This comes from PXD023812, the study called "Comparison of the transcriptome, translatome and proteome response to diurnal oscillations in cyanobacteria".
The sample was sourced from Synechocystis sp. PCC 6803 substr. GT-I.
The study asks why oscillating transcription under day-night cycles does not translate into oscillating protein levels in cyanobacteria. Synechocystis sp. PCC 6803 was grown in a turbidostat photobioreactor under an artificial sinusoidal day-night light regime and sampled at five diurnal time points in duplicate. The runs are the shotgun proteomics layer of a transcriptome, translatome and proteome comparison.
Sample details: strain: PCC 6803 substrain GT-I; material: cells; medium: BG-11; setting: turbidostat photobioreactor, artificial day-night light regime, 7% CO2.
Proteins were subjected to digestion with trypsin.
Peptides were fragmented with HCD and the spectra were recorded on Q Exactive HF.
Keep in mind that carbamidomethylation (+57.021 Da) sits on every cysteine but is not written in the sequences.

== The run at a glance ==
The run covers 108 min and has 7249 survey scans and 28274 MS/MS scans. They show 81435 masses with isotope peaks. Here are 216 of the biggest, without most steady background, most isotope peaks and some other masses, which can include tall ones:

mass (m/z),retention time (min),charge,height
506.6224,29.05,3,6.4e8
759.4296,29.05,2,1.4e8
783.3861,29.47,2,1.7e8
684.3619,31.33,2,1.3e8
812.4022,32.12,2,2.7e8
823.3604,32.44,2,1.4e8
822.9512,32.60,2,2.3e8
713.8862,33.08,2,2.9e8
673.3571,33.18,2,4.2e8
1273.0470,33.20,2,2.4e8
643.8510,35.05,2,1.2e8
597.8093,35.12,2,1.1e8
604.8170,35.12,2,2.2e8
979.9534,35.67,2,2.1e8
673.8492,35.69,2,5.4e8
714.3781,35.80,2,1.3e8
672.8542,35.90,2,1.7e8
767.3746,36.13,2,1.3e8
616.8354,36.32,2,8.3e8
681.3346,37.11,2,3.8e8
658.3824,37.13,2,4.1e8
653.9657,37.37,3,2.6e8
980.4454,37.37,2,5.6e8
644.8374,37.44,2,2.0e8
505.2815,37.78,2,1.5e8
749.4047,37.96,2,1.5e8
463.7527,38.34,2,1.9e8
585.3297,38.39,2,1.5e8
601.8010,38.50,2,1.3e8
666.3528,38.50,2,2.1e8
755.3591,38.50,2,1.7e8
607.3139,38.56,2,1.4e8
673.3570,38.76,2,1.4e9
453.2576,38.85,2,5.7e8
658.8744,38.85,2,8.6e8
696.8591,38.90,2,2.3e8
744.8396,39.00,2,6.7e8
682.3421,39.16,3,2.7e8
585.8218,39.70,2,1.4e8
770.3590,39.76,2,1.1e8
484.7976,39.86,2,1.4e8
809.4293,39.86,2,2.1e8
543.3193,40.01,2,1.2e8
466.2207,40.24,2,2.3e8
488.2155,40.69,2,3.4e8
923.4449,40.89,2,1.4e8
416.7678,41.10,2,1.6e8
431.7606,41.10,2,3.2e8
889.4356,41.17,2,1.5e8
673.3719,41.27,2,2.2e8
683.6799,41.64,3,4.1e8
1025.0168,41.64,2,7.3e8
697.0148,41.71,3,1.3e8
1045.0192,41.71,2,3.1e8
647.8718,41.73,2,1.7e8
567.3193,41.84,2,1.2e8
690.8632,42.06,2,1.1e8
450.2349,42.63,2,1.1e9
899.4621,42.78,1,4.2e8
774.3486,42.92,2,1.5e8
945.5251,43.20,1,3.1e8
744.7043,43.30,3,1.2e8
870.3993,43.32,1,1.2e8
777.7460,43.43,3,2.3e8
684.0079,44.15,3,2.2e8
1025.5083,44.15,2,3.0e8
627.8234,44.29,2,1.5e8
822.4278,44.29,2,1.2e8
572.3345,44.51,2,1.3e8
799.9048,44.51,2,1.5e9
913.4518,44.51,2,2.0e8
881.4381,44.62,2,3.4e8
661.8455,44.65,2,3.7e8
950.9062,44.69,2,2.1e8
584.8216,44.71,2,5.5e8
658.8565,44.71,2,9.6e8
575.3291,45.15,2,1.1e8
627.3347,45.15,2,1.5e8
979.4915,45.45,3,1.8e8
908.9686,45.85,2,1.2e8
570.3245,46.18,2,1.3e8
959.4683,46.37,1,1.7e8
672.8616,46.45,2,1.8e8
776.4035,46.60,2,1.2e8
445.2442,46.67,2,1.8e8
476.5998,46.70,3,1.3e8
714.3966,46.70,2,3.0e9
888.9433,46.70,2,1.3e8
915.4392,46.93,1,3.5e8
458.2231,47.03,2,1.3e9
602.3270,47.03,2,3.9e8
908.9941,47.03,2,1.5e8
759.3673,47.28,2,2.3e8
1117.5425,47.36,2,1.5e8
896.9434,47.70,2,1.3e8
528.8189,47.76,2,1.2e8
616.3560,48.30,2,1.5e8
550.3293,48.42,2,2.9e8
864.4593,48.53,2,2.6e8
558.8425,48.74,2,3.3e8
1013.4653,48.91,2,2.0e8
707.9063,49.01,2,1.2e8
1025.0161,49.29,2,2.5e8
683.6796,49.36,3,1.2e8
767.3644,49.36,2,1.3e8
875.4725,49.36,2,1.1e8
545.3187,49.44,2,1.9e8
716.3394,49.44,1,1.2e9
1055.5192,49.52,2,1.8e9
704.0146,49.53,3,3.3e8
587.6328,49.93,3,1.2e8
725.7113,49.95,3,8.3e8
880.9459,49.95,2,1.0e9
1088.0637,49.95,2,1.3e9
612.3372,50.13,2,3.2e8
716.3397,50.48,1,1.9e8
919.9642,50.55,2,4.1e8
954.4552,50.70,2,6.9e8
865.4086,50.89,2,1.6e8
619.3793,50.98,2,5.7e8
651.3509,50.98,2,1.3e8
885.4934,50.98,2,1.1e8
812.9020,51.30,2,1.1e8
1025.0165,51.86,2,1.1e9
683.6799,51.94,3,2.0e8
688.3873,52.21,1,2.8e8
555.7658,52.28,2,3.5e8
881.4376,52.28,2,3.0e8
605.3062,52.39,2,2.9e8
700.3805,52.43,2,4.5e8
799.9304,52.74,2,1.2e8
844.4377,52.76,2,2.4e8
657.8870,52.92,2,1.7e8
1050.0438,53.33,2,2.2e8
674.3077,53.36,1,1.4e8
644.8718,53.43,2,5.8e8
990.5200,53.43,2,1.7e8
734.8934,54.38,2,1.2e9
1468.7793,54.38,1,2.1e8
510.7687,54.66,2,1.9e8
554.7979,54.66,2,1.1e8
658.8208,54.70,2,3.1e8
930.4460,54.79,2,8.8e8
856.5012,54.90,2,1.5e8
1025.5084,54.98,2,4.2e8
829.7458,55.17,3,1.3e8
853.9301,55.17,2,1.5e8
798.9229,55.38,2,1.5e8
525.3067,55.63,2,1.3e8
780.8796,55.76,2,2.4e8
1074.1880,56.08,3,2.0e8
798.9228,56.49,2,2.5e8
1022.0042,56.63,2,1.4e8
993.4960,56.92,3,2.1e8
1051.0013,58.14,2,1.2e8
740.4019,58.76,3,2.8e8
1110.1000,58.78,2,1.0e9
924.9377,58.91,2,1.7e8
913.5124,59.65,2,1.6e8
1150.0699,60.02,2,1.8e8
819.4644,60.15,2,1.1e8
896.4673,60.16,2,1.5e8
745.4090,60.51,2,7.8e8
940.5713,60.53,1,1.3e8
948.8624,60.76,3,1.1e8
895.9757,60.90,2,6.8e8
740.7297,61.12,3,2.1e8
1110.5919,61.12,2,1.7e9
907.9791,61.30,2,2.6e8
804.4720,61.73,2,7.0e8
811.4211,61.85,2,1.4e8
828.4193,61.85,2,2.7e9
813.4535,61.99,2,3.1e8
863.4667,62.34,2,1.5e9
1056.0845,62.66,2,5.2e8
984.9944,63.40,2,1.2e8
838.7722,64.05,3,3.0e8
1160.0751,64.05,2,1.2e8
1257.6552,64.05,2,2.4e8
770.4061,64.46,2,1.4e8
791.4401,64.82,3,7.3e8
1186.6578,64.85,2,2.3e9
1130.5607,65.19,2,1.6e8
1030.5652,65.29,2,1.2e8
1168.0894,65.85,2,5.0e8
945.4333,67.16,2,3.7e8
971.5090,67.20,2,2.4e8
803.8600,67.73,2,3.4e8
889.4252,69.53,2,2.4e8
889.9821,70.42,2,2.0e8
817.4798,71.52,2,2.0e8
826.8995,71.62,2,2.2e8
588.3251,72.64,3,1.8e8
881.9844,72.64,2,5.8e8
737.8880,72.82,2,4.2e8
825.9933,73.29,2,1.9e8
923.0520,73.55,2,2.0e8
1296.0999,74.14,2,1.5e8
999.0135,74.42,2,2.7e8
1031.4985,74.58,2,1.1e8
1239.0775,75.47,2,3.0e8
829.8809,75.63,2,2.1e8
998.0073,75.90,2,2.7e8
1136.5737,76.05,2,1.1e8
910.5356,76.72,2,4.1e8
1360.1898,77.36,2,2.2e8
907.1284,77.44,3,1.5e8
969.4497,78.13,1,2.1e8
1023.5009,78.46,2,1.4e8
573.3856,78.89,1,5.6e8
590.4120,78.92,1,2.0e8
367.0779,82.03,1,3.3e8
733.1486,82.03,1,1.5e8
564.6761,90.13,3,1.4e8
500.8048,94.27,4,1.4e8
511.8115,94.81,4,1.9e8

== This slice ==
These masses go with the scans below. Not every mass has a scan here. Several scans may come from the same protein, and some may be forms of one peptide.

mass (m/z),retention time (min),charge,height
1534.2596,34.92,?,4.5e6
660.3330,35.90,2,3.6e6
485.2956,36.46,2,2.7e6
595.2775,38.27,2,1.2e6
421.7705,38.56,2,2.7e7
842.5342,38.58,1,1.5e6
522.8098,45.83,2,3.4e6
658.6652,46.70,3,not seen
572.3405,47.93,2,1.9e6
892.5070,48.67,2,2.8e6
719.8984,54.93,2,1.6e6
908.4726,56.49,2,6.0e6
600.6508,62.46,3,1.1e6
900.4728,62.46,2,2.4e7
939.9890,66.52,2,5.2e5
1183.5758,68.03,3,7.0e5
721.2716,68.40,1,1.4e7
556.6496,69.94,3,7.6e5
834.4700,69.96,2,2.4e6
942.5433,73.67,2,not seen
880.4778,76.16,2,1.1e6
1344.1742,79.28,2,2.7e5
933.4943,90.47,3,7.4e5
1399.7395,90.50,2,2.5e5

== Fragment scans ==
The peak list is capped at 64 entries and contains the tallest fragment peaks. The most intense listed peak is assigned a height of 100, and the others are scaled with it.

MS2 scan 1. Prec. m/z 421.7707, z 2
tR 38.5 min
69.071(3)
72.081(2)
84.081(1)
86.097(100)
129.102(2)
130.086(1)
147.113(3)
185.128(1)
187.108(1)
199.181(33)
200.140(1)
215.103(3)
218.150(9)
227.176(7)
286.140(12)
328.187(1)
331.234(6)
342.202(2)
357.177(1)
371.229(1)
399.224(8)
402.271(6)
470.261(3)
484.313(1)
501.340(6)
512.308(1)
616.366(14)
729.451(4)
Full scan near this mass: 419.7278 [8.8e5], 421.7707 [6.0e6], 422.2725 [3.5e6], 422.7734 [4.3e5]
Peaks accounted for: 72.081 [Imm-V]; 84.081 [Imm-K-NH3]; 86.097 [Imm-L/I]; 129.102 [y1-H2O+]; 130.086 [y1-NH3+]; 147.113 [y1+]; 185.128 [int. AL]; 187.108 [int. DV-CO]; 199.181 [a2+]; 200.140 [y2-H2O+]; 215.103 [int. DV]; 218.150 [y2+]; 227.176 [b2+]; 286.140 [int. DVA]; 328.187 [int. LDV]; 331.234 [y3+]; 342.202 [b3+]; 399.224 [int. LDVA]; 402.271 [y4+]; 484.313 [y5-NH3+]; 501.340 [y5+]; 512.308 [b5+]; 616.366 [y6+]; 729.451 [y7+]
Suggested sequence: ILDVALAK (high)
Source protein: Porphobilinogen deaminase (hemC, P73660)

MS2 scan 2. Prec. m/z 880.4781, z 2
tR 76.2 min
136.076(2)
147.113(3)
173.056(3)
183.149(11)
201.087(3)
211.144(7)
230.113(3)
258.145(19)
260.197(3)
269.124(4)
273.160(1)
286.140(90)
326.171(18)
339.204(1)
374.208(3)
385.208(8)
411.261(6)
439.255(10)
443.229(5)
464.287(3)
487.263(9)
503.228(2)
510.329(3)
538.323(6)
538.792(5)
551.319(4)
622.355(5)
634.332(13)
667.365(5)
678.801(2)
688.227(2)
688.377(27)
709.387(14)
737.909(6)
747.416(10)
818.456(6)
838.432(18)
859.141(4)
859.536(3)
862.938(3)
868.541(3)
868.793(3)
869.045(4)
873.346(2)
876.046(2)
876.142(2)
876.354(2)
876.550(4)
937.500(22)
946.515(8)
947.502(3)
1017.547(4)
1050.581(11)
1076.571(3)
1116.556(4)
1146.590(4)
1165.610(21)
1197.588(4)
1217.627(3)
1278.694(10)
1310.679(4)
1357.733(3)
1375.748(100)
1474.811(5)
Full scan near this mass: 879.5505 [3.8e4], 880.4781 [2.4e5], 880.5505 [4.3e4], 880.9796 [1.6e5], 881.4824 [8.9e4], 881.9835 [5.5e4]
Peaks accounted for: 147.113 [y1+]; 173.056 [b2+]; 183.149 [int. PL-CO]; 211.144 [int. PL]; 258.145 [a3+]; 260.197 [y2+]; 286.140 [b3+]; 326.171 [int. PLD]; 385.208 [b4+]; 439.255 [int. PLDI]; 464.287 [y4+]; 538.323 [int. PLDIV]; 551.319 [y5+]; 622.355 [y6+]; 667.365 [int. PLDIVE]; 688.377 [y13++]; 709.387 [y7+]; 737.909 [y14++]; 838.432 [y8+]; 937.500 [y9+]; 1050.581 [y10+]; 1165.610 [y11+]; 1278.694 [y12+]; 1357.733 [y13-H2O+]; 1375.748 [y13+]; 1474.811 [y14+]
Suggested sequence: DGIVPLDIVESASGFLK (high)
Source protein: Uncharacterized protein sll0335 (sll0335, Q55587)

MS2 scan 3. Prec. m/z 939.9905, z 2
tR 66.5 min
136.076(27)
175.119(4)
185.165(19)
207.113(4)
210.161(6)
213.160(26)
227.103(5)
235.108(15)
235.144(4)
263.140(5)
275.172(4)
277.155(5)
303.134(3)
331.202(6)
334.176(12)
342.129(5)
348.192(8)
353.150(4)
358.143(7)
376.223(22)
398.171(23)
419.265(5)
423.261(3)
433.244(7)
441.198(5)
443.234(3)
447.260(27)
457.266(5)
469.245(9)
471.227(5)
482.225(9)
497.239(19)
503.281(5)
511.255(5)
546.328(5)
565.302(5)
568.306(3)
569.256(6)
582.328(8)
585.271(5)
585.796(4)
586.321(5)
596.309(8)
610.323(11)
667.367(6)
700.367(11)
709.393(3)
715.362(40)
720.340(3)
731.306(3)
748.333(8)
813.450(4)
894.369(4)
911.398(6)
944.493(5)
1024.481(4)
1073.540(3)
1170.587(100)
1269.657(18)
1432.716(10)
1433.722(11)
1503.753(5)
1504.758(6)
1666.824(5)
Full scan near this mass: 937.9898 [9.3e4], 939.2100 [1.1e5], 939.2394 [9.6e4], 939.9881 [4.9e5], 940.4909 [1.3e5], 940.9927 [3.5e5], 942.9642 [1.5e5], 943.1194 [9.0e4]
Peaks accounted for: 136.076 [Imm-Y]; 185.165 [a2+]; 207.113 [int. YA-CO]; 213.160 [b2+]; 227.103 [int. PE]; 235.108 [int. YA]; 235.144 [int. YV-CO]; 263.140 [int. YV]; 277.155 [int. IY]; 334.176 [int. AYV]; 348.192 [int. IYA]; 358.143 [int. PEM]; 376.223 [b3+]; 398.171 [int. YAY]; 419.265 [a4+]; 423.261 [y3+]; 447.260 [b4+]; 471.227 [int. PEMI]; 497.239 [int. YAYV]; 511.255 [int. IYAY]; 582.328 [a5+]; 585.271 [int. PEMIN]; 585.796 [y9++]; 586.321 [y4+]; 610.323 [b5+]; 700.367 [y5+]; 709.393 [b6+]; 748.333 [int. PEMINY]; 813.450 [y6+]; 944.493 [y7+]; 1073.540 [y8+]; 1170.587 [y9+]; 1269.657 [y10+]; 1432.716 [y11+]; 1433.722 [y11+ 13C]; 1503.753 [y12+]; 1504.758 [y12+ 13C]; 1666.824 [y13+]
Suggested sequence: VIYAYVPEMINYYLK (high)
Source protein: Uncharacterized protein sll0335 (sll0335, Q55587)

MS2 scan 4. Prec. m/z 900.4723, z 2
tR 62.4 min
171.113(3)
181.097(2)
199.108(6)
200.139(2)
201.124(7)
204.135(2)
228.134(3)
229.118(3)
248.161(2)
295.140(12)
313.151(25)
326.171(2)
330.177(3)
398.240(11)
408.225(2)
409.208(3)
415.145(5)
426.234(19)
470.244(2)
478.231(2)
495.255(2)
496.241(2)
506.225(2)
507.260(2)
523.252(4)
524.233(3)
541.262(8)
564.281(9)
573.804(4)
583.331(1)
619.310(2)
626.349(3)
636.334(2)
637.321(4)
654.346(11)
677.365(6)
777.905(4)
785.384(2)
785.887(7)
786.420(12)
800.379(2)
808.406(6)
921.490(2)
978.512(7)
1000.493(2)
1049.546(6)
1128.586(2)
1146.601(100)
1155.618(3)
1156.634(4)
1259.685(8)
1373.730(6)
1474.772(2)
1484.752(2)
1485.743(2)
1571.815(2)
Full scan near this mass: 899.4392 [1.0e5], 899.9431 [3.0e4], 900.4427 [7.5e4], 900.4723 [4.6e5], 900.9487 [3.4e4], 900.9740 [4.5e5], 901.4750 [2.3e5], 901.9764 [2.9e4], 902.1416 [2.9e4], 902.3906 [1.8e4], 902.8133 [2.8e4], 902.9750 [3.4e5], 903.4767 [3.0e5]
Peaks accounted for: 171.113 [int. GL]; 181.097 [int. PT-H2O]; 199.108 [int. PT]; 200.139 [int. NL-CO]; 201.124 [a2+]; 228.134 [int. NL]; 229.118 [b2+]; 248.161 [y2+]; 295.140 [int. PTN-H2O]; 313.151 [int. PTN]; 326.171 [b3+]; 409.208 [b4-H2O+]; 426.234 [int. LPTN]; 470.244 [int. PAGLM]; 507.260 [y4+]; 523.252 [b5-H2O+]; 524.233 [b5-NH3+]; 541.262 [b5+]; 564.281 [y5+]; 573.804 [y11++]; 583.331 [int. PAGLML]; 626.349 [a6+]; 636.334 [b6-H2O+]; 637.321 [b6-NH3+]; 654.346 [b6+]; 677.365 [y6+]; 777.905 [y15-NH3++]; 786.420 [y15++]; 808.406 [y7+]; 921.490 [y8+]; 978.512 [y9+]; 1049.546 [y10+]; 1128.586 [y11-H2O+]; 1146.601 [y11+]; 1259.685 [y12+]; 1373.730 [y13+]; 1474.772 [y14+]; 1571.815 [y15+]
Suggested sequence: DLPTNLPAGLMLGCVTK (high)
Source protein: Porphobilinogen deaminase (hemC, P73660)

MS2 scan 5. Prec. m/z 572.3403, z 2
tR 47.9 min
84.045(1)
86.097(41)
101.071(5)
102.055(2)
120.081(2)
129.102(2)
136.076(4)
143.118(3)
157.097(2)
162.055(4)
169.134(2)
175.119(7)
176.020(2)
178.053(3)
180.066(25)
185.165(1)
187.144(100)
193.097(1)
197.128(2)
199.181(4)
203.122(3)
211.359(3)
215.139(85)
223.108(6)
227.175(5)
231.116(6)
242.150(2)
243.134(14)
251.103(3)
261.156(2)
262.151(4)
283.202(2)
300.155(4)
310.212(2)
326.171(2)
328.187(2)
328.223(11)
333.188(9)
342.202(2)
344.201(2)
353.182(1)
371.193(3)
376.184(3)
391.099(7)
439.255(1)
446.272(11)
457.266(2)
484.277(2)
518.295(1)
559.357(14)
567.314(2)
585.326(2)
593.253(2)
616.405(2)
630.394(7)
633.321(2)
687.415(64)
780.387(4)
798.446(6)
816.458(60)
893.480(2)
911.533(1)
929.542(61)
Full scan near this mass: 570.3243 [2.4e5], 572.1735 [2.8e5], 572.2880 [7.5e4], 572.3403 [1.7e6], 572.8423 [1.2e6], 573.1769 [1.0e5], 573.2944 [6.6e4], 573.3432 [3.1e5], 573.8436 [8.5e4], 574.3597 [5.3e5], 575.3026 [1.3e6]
Peaks accounted for: 84.045 [Imm-E-H2O]; 86.097 [Imm-L/I]; 102.055 [Imm-E]; 175.119 [y1+]; 187.144 [a2+]; 197.128 [b2-H2O+]; 199.181 [int. LL-CO]; 215.139 [b2+]; 227.175 [int. LL]; 242.150 [int. GAL]; 243.134 [int. LE]; 262.151 [y2+]; 300.155 [int. LEG]; 310.212 [b3-H2O+]; 328.223 [b3+]; 333.188 [y3+]; 371.193 [int. LEGA]; 439.255 [b4-H2O+]; 446.272 [y4+]; 457.266 [b4+]; 559.357 [y5+]; 567.314 [b6-H2O+]; 585.326 [b6+]; 630.394 [y6+]; 687.415 [y7+]; 798.446 [y8-H2O+]; 816.458 [y8+]; 911.533 [y9-H2O+]; 929.542 [y9+]
Suggested sequence: TLLEGALLASR (high)
Source protein: histidine kinase (slr0322, Q55527)

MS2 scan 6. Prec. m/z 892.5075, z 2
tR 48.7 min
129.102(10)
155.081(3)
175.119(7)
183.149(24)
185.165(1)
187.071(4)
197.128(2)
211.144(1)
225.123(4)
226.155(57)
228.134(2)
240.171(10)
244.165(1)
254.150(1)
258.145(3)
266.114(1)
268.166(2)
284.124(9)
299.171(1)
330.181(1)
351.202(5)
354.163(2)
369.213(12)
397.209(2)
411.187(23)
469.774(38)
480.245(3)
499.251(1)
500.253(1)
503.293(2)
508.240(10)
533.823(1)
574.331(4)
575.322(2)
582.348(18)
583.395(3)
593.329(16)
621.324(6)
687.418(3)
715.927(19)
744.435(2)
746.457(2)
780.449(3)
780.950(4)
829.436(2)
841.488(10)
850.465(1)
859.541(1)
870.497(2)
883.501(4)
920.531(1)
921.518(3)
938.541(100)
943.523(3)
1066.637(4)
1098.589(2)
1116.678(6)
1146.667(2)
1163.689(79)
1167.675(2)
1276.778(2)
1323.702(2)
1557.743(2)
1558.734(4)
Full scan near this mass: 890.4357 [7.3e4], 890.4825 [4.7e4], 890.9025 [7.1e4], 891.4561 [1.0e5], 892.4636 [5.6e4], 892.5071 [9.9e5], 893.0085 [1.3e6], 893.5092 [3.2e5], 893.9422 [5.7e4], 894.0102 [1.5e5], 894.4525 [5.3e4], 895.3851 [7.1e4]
Peaks accounted for: 155.081 [int. GP]; 175.119 [y1+]; 183.149 [int. PI-CO]; 187.071 [int. EG]; 197.128 [a2+]; 211.144 [int. PI]; 225.123 [b2+]; 226.155 [int. PK]; 266.114 [int. EGP-H2O]; 268.166 [int. GPI]; 284.124 [int. EGP]; 299.171 [int. GIAG]; 354.163 [b3+]; 397.209 [int. IEGP]; 411.187 [b4+]; 469.774 [y10++]; 480.245 [a5+]; 503.293 [y5+]; 508.240 [b5+]; 533.823 [y11++]; 574.331 [y6+]; 582.348 [y12++]; 593.329 [a6+]; 621.324 [b6+]; 687.418 [y7+]; 715.927 [y15++]; 744.435 [y8+]; 780.449 [y16++]; 780.950 [y16++ 13C]; 841.488 [y9+]; 883.501 [p-H2O++]; 920.531 [y10-H2O+]; 921.518 [y10-NH3+]; 938.541 [y10+]; 943.523 [b9+]; 1066.637 [y11+]; 1146.667 [y12-NH3+]; 1163.689 [y12+]; 1276.778 [y13+]
Suggested sequence: [Gln->pyro-Glu]-QIEGPIPKPPGIAGATVR (high)
Source protein: histidine kinase (slr0322, Q55527)

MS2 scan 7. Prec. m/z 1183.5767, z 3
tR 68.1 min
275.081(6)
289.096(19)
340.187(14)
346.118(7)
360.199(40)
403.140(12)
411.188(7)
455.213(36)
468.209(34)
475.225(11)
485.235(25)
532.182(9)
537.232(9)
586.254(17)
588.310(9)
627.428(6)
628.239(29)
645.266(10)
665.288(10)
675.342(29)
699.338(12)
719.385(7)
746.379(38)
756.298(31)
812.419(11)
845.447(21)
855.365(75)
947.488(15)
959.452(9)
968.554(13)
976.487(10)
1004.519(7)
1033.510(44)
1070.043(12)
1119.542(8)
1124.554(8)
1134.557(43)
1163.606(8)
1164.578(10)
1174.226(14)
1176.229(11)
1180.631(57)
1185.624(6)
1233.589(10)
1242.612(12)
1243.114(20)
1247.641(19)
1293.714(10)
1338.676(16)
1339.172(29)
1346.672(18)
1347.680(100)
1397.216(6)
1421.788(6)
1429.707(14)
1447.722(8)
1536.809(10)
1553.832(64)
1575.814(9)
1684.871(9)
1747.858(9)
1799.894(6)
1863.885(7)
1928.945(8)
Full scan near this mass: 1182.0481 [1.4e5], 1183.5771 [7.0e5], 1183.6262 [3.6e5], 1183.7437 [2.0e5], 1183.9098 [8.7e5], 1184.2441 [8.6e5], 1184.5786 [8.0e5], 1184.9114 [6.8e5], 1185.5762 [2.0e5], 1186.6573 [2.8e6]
Peaks accounted for: 275.081 [int. GGC]; 289.096 [int. CQ]; 346.118 [int. GCQ]; 360.199 [y3+]; 403.140 [int. GGCQ]; 411.188 [b4+]; 468.209 [b5+]; 475.225 [y4+]; 588.310 [y5+]; 628.239 [b6+]; 675.342 [y6+]; 746.379 [y7+]; 756.298 [b7+]; 845.447 [y8+]; 855.365 [b8+]; 976.487 [y9+]; 1033.510 [y10+]; 1134.557 [y11+]; 1242.612 [y24++]; 1243.114 [y24++ 13C]; 1247.641 [y12+]; 1338.676 [y26-H2O++]; 1339.172 [y26-NH3++]; 1347.680 [y26++]; 1397.216 [y27++]; 1575.814 [y15+]; 1747.858 [y17+]
Suggested sequence: [Gln->pyro-Glu]-QLEGGCQVPIGVNTHLDGDNLTLTGMVASLDGQR (high)
Source protein: Porphobilinogen deaminase (hemC, P73660)

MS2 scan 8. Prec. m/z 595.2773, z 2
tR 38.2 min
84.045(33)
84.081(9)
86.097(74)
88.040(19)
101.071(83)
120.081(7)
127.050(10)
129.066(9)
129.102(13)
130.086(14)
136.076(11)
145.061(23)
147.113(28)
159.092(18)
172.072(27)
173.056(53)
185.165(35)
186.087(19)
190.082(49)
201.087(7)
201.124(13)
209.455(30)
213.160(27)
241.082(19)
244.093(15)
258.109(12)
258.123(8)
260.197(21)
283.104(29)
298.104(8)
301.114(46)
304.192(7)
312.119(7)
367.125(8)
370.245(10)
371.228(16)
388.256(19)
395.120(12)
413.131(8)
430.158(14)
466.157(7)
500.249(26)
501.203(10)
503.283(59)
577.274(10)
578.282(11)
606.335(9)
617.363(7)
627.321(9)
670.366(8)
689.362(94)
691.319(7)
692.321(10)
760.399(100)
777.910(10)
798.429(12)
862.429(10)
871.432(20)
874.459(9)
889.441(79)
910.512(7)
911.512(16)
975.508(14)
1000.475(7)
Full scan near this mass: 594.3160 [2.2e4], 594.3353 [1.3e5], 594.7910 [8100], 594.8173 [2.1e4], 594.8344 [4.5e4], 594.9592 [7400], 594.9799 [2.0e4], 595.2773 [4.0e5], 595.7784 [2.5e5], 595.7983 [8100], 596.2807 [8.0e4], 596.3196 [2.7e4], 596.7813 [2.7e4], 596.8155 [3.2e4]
Peaks accounted for: 84.045 [Imm-E-H2O]; 84.081 [Imm-K-NH3]; 86.097 [Imm-L/I]; 88.040 [a1+]; 101.071 [Imm-Q]; 129.102 [y1-H2O+]; 130.086 [y1-NH3+]; 145.061 [a2+]; 147.113 [y1+]; 159.092 [Imm-W]; 173.056 [b2+]; 186.087 [int. GQ]; 201.087 [int. EA]; 244.093 [int. DQ]; 258.109 [int. QE]; 258.123 [int. AW]; 260.197 [y2+]; 283.104 [b3-H2O+]; 301.114 [b3+]; 370.245 [y3-H2O+]; 371.228 [y3-NH3+]; 388.256 [y3+]; 413.131 [b4-NH3+]; 430.158 [b4+]; 500.249 [y8-H2O++]; 503.283 [y4+]; 689.362 [y5+]; 760.399 [y6+]; 871.432 [y7-H2O+]; 889.441 [y7+]; 1000.475 [y8-NH3+]
Suggested sequence: DGQEAWDQLK (high)
Source protein: histidine kinase (slr0322, Q55527)

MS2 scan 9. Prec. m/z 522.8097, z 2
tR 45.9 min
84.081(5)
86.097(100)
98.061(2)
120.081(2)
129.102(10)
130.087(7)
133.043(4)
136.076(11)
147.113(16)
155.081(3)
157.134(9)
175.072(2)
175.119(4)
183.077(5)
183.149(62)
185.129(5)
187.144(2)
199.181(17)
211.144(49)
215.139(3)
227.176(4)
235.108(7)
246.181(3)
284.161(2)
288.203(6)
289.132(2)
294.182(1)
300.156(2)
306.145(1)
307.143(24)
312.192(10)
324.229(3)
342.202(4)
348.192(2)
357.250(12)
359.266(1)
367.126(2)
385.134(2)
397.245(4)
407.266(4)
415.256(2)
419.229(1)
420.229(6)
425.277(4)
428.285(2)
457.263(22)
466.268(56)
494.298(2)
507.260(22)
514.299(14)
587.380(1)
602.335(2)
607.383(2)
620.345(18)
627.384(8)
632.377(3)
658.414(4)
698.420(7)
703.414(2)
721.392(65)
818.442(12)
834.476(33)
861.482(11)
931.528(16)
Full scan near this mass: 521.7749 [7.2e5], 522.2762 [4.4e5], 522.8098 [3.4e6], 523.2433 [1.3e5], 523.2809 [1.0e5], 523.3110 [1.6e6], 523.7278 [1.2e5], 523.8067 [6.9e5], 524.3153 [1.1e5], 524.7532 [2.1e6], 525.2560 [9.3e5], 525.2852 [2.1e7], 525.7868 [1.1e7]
Peaks accounted for: 84.081 [Imm-K-NH3]; 86.097 [Imm-L/I]; 129.102 [y1-H2O+]; 130.087 [y1-NH3+]; 133.043 [Imm-C(cam)]; 147.113 [y1+]; 183.149 [a2+]; 187.144 [int. LT-CO]; 211.144 [b2+]; 215.139 [int. LT]; 289.132 [y2-H2O+]; 294.182 [int. PLT-H2O]; 307.143 [y2+]; 312.192 [int. PLT]; 324.229 [b3+]; 407.266 [b4-H2O+]; 415.256 [int. LTLS]; 420.229 [y3+]; 425.277 [b4+]; 457.263 [y8-H2O++]; 466.268 [y8++]; 507.260 [y4+]; 514.299 [p-NH3++]; 602.335 [y5-H2O+]; 607.383 [b6-H2O+]; 620.345 [y5+]; 721.392 [y6+]; 834.476 [y7+]; 931.528 [y8+]
Suggested sequence: LPLTLSICK (high)
Source protein: histidine kinase (slr0322, Q55527)
Probable second peptide in the scan: LIDAGFAPLK (2+), giving 227.176 [b2+]; 342.202 [b3+]; 357.250 [y3+]; 428.285 [y4+]; 632.377 [y6+]; 703.414 [y7+]; 818.442 [y8+]

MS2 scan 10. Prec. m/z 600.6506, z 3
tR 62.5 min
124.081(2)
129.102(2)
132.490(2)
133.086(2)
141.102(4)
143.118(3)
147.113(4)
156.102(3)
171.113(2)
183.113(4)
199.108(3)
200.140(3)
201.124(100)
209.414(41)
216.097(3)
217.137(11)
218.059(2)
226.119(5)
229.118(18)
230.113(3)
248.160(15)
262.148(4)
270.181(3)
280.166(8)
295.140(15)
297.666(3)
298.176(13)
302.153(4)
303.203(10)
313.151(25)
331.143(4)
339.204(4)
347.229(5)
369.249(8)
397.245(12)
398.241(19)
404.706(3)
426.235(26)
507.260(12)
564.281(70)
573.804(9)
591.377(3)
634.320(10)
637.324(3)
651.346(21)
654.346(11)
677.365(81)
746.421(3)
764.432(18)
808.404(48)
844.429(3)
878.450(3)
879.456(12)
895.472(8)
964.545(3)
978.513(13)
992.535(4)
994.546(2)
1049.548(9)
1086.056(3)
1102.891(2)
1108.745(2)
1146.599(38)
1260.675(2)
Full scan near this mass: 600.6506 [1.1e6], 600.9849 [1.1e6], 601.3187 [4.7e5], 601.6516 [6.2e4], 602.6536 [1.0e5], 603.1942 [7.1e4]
Same neutral mass as scan 4, in a different charge state and at about the same time. Recurring here: scan 4's y4+, y5+, y6+, y7+, y9+, y10+, y11+ and y11++.
Peaks accounted for: 129.102 [y1-H2O+]; 143.118 [int. GL-CO]; 147.113 [y1+]; 171.113 [int. GL]; 199.108 [int. PT]; 201.124 [a2+]; 216.097 [int. TN]; 218.059 [int. GC]; 226.119 [int. PAG]; 229.118 [b2+]; 248.160 [y2+]; 295.140 [int. PTN-H2O]; 298.176 [a3+]; 302.153 [int. GLM]; 313.151 [int. PTN]; 331.143 [int. LGC]; 339.204 [int. LPAG]; 347.229 [y3+]; 404.706 [y7++]; 426.235 [int. LPTN]; 507.260 [y4+]; 564.281 [y5+]; 573.804 [y11++]; 637.324 [b6-NH3+]; 654.346 [b6+]; 677.365 [y6+]; 808.404 [y7+]; 879.456 [b9+]; 964.545 [a10+]; 978.513 [y9+]; 992.535 [b10+]; 1049.548 [y10+]; 1146.599 [y11+]
Suggested sequence: DLPTNLPAGLMLGCVTK (high)
Source protein: Porphobilinogen deaminase (hemC, P73660)

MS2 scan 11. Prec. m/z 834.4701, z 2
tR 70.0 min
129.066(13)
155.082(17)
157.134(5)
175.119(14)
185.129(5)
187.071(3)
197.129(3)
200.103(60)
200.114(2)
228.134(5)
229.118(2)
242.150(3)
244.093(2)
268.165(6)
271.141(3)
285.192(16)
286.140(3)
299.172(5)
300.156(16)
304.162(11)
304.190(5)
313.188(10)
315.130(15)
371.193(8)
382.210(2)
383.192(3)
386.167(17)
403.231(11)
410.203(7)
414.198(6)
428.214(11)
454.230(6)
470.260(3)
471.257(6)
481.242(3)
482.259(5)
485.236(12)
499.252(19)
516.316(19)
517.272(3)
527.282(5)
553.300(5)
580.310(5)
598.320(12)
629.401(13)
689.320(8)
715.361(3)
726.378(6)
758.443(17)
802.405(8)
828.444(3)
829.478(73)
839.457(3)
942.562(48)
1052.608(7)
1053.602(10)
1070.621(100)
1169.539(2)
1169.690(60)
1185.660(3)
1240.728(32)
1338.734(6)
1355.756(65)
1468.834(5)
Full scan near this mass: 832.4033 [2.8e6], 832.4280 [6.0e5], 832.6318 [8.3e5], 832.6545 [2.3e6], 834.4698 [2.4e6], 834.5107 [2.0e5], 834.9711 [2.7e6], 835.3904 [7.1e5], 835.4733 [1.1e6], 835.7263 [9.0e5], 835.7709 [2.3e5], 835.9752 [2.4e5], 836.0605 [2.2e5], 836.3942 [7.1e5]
Peaks accounted for: 129.066 [b2+]; 157.134 [int. AL-CO]; 175.119 [y1+]; 185.129 [int. AL]; 187.071 [int. N[Deamidated]A]; 200.103 [b3+]; 228.134 [int. VQ]; 229.118 [int. LN[Deamidated]]; 242.150 [int. QI]; 285.192 [a4+]; 286.140 [int. N[Deamidated]AV]; 299.172 [int. AVQ]; 300.156 [int. ALN[Deamidated]]; 304.162 [y2+]; 313.188 [b4+]; 371.193 [int. AALN[Deamidated]]; 403.231 [y3+]; 410.203 [b5-H2O+]; 414.198 [int. N[Deamidated]AVQ]; 428.214 [b5+]; 471.257 [a6+]; 481.242 [b6-H2O+]; 499.252 [b6+]; 516.316 [y4+]; 580.310 [b7-H2O+]; 598.320 [b7+]; 629.401 [y5+]; 726.378 [b8+]; 758.443 [y6+]; 829.478 [y7+]; 839.457 [b9+]; 942.562 [y8+]; 1052.608 [y9-H2O+]; 1053.602 [y9-NH3+]; 1070.621 [y9+]; 1169.690 [y10+]; 1240.728 [y11+]; 1338.734 [y12-NH3+]; 1355.756 [y12+]; 1468.834 [y13+]
Suggested sequence: GAALN[Deamidated]AVQIAELLVER (high)
Source protein: Aspartate-semialdehyde dehydrogenase (asd, Q55512)

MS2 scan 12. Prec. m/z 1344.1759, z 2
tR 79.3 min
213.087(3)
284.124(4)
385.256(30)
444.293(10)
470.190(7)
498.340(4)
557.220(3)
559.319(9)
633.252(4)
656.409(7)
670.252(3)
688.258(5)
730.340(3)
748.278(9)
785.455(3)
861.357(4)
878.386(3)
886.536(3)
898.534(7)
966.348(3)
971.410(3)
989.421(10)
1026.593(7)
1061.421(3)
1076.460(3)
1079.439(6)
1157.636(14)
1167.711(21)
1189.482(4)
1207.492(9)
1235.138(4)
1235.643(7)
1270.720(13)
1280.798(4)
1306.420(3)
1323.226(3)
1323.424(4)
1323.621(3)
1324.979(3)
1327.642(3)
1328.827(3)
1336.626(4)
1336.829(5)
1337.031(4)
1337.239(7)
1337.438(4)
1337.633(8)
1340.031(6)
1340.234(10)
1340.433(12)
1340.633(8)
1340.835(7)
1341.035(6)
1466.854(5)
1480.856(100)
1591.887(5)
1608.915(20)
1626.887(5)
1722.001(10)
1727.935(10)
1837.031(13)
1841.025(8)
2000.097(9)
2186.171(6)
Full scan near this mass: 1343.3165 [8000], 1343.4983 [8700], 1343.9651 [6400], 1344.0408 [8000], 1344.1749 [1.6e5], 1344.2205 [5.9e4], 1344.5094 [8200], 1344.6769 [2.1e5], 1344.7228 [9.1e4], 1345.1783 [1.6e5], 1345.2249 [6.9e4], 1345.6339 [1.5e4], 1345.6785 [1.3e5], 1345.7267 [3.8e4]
Peaks accounted for: 213.087 [int. PD]; 284.124 [int. PDA]; 385.256 [y3+]; 470.190 [int. PDAGE]; 498.340 [y4+]; 633.252 [int. PDAGEY]; 656.409 [y6+]; 670.252 [b7-H2O+]; 688.258 [b7+]; 785.455 [y7+]; 898.534 [y8+]; 966.348 [b9+]; 1026.593 [y9+]; 1061.421 [b10-H2O+]; 1079.439 [b10+]; 1157.636 [y10+]; 1189.482 [b11-H2O+]; 1207.492 [b11+]; 1235.138 [y22++]; 1235.643 [y22++ 13C]; 1270.720 [y11+]; 1480.856 [y13+]; 1591.887 [y14-NH3+]; 1608.915 [y14+]; 1722.001 [y15+]; 1837.031 [y16+]; 2000.097 [y17+]; 2186.171 [y19+]
Suggested sequence: MSPDAGEYDLQPILMQLESAIPLR (high)
Source protein: Sll5033 protein (sll5033, Q6ZEU7)

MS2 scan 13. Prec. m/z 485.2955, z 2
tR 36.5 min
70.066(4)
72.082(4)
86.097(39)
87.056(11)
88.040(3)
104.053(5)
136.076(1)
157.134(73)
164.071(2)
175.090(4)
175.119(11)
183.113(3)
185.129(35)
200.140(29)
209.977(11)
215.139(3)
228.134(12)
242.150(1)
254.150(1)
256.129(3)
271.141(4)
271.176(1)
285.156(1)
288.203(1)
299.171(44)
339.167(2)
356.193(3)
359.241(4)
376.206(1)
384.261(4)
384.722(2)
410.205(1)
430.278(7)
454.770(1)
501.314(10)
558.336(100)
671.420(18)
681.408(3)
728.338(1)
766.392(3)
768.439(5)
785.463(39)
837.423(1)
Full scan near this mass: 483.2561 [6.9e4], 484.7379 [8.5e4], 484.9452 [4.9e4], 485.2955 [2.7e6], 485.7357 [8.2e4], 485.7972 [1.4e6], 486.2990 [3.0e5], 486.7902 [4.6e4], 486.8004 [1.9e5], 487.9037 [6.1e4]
Peaks accounted for: 86.097 [Imm-L/I]; 87.056 [Imm-N]; 157.134 [a2+]; 175.119 [y1+]; 185.129 [b2+]; 200.140 [int. IN-CO]; 228.134 [int. IN]; 242.150 [int. IGA]; 271.141 [int. GAAA]; 271.176 [a3+]; 285.156 [int. NIG]; 288.203 [y2+]; 299.171 [b3+]; 356.193 [int. NIGA]; 359.241 [y3+]; 384.722 [y8-NH3++]; 430.278 [y4+]; 501.314 [y5+]; 558.336 [y6+]; 671.420 [y7+]; 768.439 [y8-NH3+]; 785.463 [y8+]
Suggested sequence: AINIGAAAIR (high)
Source protein: Photosystem II reaction center protein Y (psbY, P73676)

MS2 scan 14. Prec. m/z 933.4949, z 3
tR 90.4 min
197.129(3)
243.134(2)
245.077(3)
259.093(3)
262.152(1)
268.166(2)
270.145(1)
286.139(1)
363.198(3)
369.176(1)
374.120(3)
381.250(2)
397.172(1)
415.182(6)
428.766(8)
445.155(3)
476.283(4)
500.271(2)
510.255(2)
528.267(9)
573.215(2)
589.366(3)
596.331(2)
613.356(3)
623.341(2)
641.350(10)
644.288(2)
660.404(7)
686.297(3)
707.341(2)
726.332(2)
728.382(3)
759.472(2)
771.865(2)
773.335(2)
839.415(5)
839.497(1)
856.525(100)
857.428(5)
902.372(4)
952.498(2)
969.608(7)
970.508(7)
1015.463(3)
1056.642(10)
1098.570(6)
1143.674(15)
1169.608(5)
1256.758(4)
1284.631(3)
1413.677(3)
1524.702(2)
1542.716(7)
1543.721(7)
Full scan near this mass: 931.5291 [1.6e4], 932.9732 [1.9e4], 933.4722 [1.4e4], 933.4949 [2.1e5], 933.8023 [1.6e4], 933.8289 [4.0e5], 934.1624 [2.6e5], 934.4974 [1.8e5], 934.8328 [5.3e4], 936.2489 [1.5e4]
Peaks accounted for: 197.129 [int. PV]; 243.134 [int. LE]; 245.077 [int. DE]; 259.093 [int. EE]; 262.152 [y2+]; 268.166 [int. PVA]; 286.139 [b3+]; 363.198 [y3+]; 374.120 [int. DEE]; 381.250 [int. IPVA]; 397.172 [b4-H2O+]; 415.182 [b4+]; 428.766 [y8++]; 445.155 [int. ADEE]; 476.283 [y4+]; 500.271 [a5+]; 510.255 [b5-H2O+]; 528.267 [b5+]; 589.366 [y5+]; 613.356 [a6+]; 623.341 [b6-H2O+]; 641.350 [b6+]; 660.404 [y6+]; 728.382 [b7+]; 759.472 [y7+]; 839.415 [b8-H2O+]; 839.497 [y8-NH3+]; 856.525 [y8+]; 857.428 [b8+]; 952.498 [b9-H2O+]; 969.608 [y9+]; 970.508 [b9+]; 1056.642 [y10+]; 1098.570 [b10+]; 1143.674 [y11+]; 1169.608 [b11+]; 1256.758 [y12+]; 1284.631 [b12+]; 1413.677 [b13+]; 1524.702 [b14-H2O+]; 1542.716 [b14+]; 1543.721 [b14+ 13C]
Suggested sequence: N[Deamidated]GLELLSELQADEELSSIPVALLTSR (high)
Source protein: histidine kinase (slr0322, Q55527)

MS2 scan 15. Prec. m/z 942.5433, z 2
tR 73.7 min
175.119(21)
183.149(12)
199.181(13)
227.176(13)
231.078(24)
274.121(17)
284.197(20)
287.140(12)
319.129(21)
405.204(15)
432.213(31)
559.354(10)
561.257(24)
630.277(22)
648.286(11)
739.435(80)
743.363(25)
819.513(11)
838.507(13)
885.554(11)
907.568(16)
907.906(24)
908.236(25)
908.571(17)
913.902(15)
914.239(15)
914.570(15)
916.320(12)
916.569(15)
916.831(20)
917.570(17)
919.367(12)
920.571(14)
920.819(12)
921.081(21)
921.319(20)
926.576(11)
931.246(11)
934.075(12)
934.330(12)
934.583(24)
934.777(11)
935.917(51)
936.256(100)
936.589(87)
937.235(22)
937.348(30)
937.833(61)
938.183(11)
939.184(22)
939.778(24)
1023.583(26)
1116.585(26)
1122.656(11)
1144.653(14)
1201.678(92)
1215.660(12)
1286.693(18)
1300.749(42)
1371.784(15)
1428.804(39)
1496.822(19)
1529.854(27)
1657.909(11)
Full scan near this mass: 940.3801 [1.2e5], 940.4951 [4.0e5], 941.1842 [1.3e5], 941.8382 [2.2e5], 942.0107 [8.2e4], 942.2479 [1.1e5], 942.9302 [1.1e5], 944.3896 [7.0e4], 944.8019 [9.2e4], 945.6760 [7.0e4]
Peaks accounted for: 175.119 [y1+]; 199.181 [a2+]; 227.176 [b2+]; 284.197 [b3+]; 559.354 [y5+]; 914.570 [y8+]; 1144.653 [y10+]; 1201.678 [y11+]; 1300.749 [y12+]; 1371.784 [y13+]; 1428.804 [y14+]; 1529.854 [y15+]; 1657.909 [y17+]
Suggested sequence: ILGATGAVGTELLELLASR (high)
Source protein: Aspartate-semialdehyde dehydrogenase (asd, Q55512)

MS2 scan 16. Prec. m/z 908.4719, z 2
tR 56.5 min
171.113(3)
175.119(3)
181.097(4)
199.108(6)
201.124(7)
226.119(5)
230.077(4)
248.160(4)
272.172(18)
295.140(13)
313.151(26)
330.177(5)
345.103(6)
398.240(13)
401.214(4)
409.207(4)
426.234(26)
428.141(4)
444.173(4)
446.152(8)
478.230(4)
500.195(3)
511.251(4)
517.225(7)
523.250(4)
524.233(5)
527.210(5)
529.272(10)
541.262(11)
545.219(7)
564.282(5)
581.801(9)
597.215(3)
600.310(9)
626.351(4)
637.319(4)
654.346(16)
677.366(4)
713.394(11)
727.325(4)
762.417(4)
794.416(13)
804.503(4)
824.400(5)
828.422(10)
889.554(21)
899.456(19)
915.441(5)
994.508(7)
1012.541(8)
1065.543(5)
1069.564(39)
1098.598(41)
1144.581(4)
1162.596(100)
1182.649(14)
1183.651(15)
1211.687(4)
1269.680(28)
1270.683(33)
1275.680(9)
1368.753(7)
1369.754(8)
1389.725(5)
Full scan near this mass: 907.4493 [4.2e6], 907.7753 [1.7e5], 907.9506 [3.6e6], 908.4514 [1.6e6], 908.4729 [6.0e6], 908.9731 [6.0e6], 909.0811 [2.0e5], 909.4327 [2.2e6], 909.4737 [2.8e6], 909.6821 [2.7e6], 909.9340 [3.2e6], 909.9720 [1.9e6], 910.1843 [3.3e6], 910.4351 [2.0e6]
Against scan 4, this peptide measures about 16.00 Da heavier. Shared peaks include that scan's b5+, b6+, y2+, y5+ and y6+. Moved by the same mass, divided by the ion's charge: that scan's y7+ to 824.400, y9+ to 994.508, y10+ to 1065.543, y11+ to 1162.596, y11++ to 581.801.
Peaks accounted for: 201.124 [a2+]; 226.119 [int. PAG]; 248.160 [y2+]; 295.140 [int. PTN-H2O]; 313.151 [int. PTN]; 409.207 [b4-H2O+]; 426.234 [int. LPTN]; 523.250 [b5-H2O+]; 524.233 [b5-NH3+]; 541.262 [b5+]; 564.282 [y5+]; 581.801 [y11++]; 626.351 [a6+]; 637.319 [b6-NH3+]; 654.346 [b6+]; 677.366 [y6+]; 762.417 [y15-CH4SO++]; 794.416 [y15++]; 824.400 [y7+]; 994.508 [y9+]; 1065.543 [y10+]; 1098.598 [y11-CH4SO+]; 1144.581 [y11-H2O+]; 1162.596 [y11+]; 1211.687 [y12-CH4SO+]; 1275.680 [y12+]; 1389.725 [y13+]
Suggested sequence: DLPTNLPAGLM[Oxidation]LGCVTK (high)
Source protein: Porphobilinogen deaminase (hemC, P73660)

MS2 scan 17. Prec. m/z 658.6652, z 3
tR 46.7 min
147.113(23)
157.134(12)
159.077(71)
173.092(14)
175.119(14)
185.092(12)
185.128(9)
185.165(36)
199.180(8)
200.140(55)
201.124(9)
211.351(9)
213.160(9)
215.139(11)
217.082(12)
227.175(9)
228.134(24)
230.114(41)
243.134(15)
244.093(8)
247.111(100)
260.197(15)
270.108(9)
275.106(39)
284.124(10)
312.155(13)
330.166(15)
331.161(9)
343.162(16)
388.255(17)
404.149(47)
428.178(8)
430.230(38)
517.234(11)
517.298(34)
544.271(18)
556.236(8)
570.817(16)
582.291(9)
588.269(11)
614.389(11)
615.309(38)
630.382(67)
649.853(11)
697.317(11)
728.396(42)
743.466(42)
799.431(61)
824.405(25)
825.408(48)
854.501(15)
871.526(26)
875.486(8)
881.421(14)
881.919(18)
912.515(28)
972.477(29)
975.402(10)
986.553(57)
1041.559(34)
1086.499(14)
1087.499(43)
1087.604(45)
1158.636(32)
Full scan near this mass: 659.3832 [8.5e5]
Peaks accounted for: 147.113 [y1+]; 185.165 [a2+]; 213.160 [b2+]; 582.291 [y5+]; 697.317 [y6+]; 728.396 [b7+]; 799.431 [b8+]; 881.421 [y16++]; 881.919 [y16++ 13C]; 912.515 [b9+]
Suggested sequence: IVDSLEAAIDHIN[Deamidated]QYGSK (very low)
Source protein: Gamma-glutamyl phosphate reductase 1 (proA1, P54902), if the peptide is right

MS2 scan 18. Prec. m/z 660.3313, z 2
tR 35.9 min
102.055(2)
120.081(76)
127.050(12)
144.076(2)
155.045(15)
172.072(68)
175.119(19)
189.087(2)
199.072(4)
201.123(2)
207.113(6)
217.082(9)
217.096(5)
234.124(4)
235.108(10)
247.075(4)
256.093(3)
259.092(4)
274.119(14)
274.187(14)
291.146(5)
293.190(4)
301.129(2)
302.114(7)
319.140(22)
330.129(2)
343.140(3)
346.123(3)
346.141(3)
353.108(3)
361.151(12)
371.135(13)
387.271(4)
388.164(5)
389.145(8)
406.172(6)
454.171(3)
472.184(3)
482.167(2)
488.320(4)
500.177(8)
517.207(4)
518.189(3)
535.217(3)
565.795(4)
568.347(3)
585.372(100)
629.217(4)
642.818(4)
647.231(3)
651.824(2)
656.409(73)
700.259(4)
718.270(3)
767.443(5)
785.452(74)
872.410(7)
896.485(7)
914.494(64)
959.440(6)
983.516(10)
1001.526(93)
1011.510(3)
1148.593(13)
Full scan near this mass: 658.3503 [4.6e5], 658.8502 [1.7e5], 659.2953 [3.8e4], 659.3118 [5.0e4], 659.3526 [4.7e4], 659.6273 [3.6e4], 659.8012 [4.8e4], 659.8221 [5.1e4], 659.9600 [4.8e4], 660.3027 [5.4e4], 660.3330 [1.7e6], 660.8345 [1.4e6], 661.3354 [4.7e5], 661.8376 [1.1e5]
Peaks accounted for: 102.055 [Imm-E]; 120.081 [Imm-F]; 144.076 [a2+]; 155.045 [b2-NH3+]; 172.072 [b2+]; 175.119 [y1+]; 189.087 [int. SE-CO]; 199.072 [int. SE-H2O]; 207.113 [int. FS-CO]; 217.082 [int. SE]; 217.096 [int. FS-H2O]; 235.108 [int. FS]; 259.092 [int. EE]; 274.187 [y2+]; 291.146 [a3+]; 301.129 [b3-H2O+]; 302.114 [b3-NH3+]; 319.140 [b3+]; 330.129 [int. EEA]; 346.123 [int. SEE]; 387.271 [y3+]; 388.164 [b4-H2O+]; 389.145 [b4-NH3+]; 406.172 [b4+]; 488.320 [y4+]; 517.207 [b5-H2O+]; 518.189 [b5-NH3+]; 535.217 [b5+]; 565.795 [y10-H2O++]; 568.347 [y5-NH3+]; 585.372 [y5+]; 647.231 [b6-NH3+]; 651.824 [p-NH3++]; 656.409 [y6+]; 718.270 [b7-NH3+]; 767.443 [y7-H2O+]; 785.452 [y7+]; 896.485 [y8-H2O+]; 914.494 [y8+]; 983.516 [y9-H2O+]; 1001.526 [y9+]; 1148.593 [y10+]
Suggested sequence: GNFSEEAPTIVR (high)
Source protein: histidine kinase (slr0322, Q55527)

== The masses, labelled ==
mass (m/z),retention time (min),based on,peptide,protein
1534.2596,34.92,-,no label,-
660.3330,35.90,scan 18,GNFSEEAPTIVR,histidine kinase (Q55527)
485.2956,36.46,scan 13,AINIGAAAIR,psbY
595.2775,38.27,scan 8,DGQEAWDQLK,histidine kinase (Q55527)
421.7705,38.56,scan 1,ILDVALAK,hemC
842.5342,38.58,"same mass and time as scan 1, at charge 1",ILDVALAK,hemC
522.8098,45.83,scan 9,LPLTLSICK,histidine kinase (Q55527)
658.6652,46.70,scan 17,IVDSLEAAIDHIN[Deamidated]QYGSK (only a guess),"proA1, if the peptide is right"
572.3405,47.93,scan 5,TLLEGALLASR,histidine kinase (Q55527)
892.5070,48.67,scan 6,[Gln->pyro-Glu]-QIEGPIPKPPGIAGATVR,histidine kinase (Q55527)
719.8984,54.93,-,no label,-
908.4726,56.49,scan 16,DLPTNLPAGLM[Oxidation]LGCVTK,hemC
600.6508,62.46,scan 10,DLPTNLPAGLMLGCVTK,hemC
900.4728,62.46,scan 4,DLPTNLPAGLMLGCVTK,hemC
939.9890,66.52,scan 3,VIYAYVPEMINYYLK,sll0335
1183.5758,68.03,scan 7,[Gln->pyro-Glu]-QLEGGCQVPIGVNTHLDGDNLTLTGMVASLDGQR,hemC
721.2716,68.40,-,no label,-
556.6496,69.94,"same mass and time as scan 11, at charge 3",GAALN[Deamidated]AVQIAELLVER,asd
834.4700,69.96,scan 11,GAALN[Deamidated]AVQIAELLVER,asd
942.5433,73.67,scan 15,ILGATGAVGTELLELLASR,asd
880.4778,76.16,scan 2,DGIVPLDIVESASGFLK,sll0335
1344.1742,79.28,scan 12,MSPDAGEYDLQPILMQLESAIPLR,Sll5033 protein (Q6ZEU7)
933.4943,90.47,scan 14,N[Deamidated]GLELLSELQADEELSSIPVALLTSR,histidine kinase (Q55527)
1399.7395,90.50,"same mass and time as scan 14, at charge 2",N[Deamidated]GLELLSELQADEELSSIPVALLTSR,histidine kinase (Q55527)

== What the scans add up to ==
- Scans 1, 4, 7, 10 and 16: 3 peptides of Porphobilinogen deaminase (hemC, P73660). These scans cover residues 52-59, 88-104 and 244-277 of its 320 residues.
- Scans 2 and 3: 2 peptides of Uncharacterized protein sll0335 (sll0335, Q55587). These scans cover residues 116-132 and 325-339 of its 481 residues.
- Scans 5, 6, 8, 9, 14 and 18: 6 peptides of histidine kinase (slr0322, Q55527). These scans cover residues 336-346, 621-629, 737-754, 831-840, 858-883 and 943-954 of its 1095 residues.
- Scans 11 and 15: 2 peptides of Aspartate-semialdehyde dehydrogenase (asd, Q55512). These scans cover residues 9-27 and 320-335 of its 338 residues.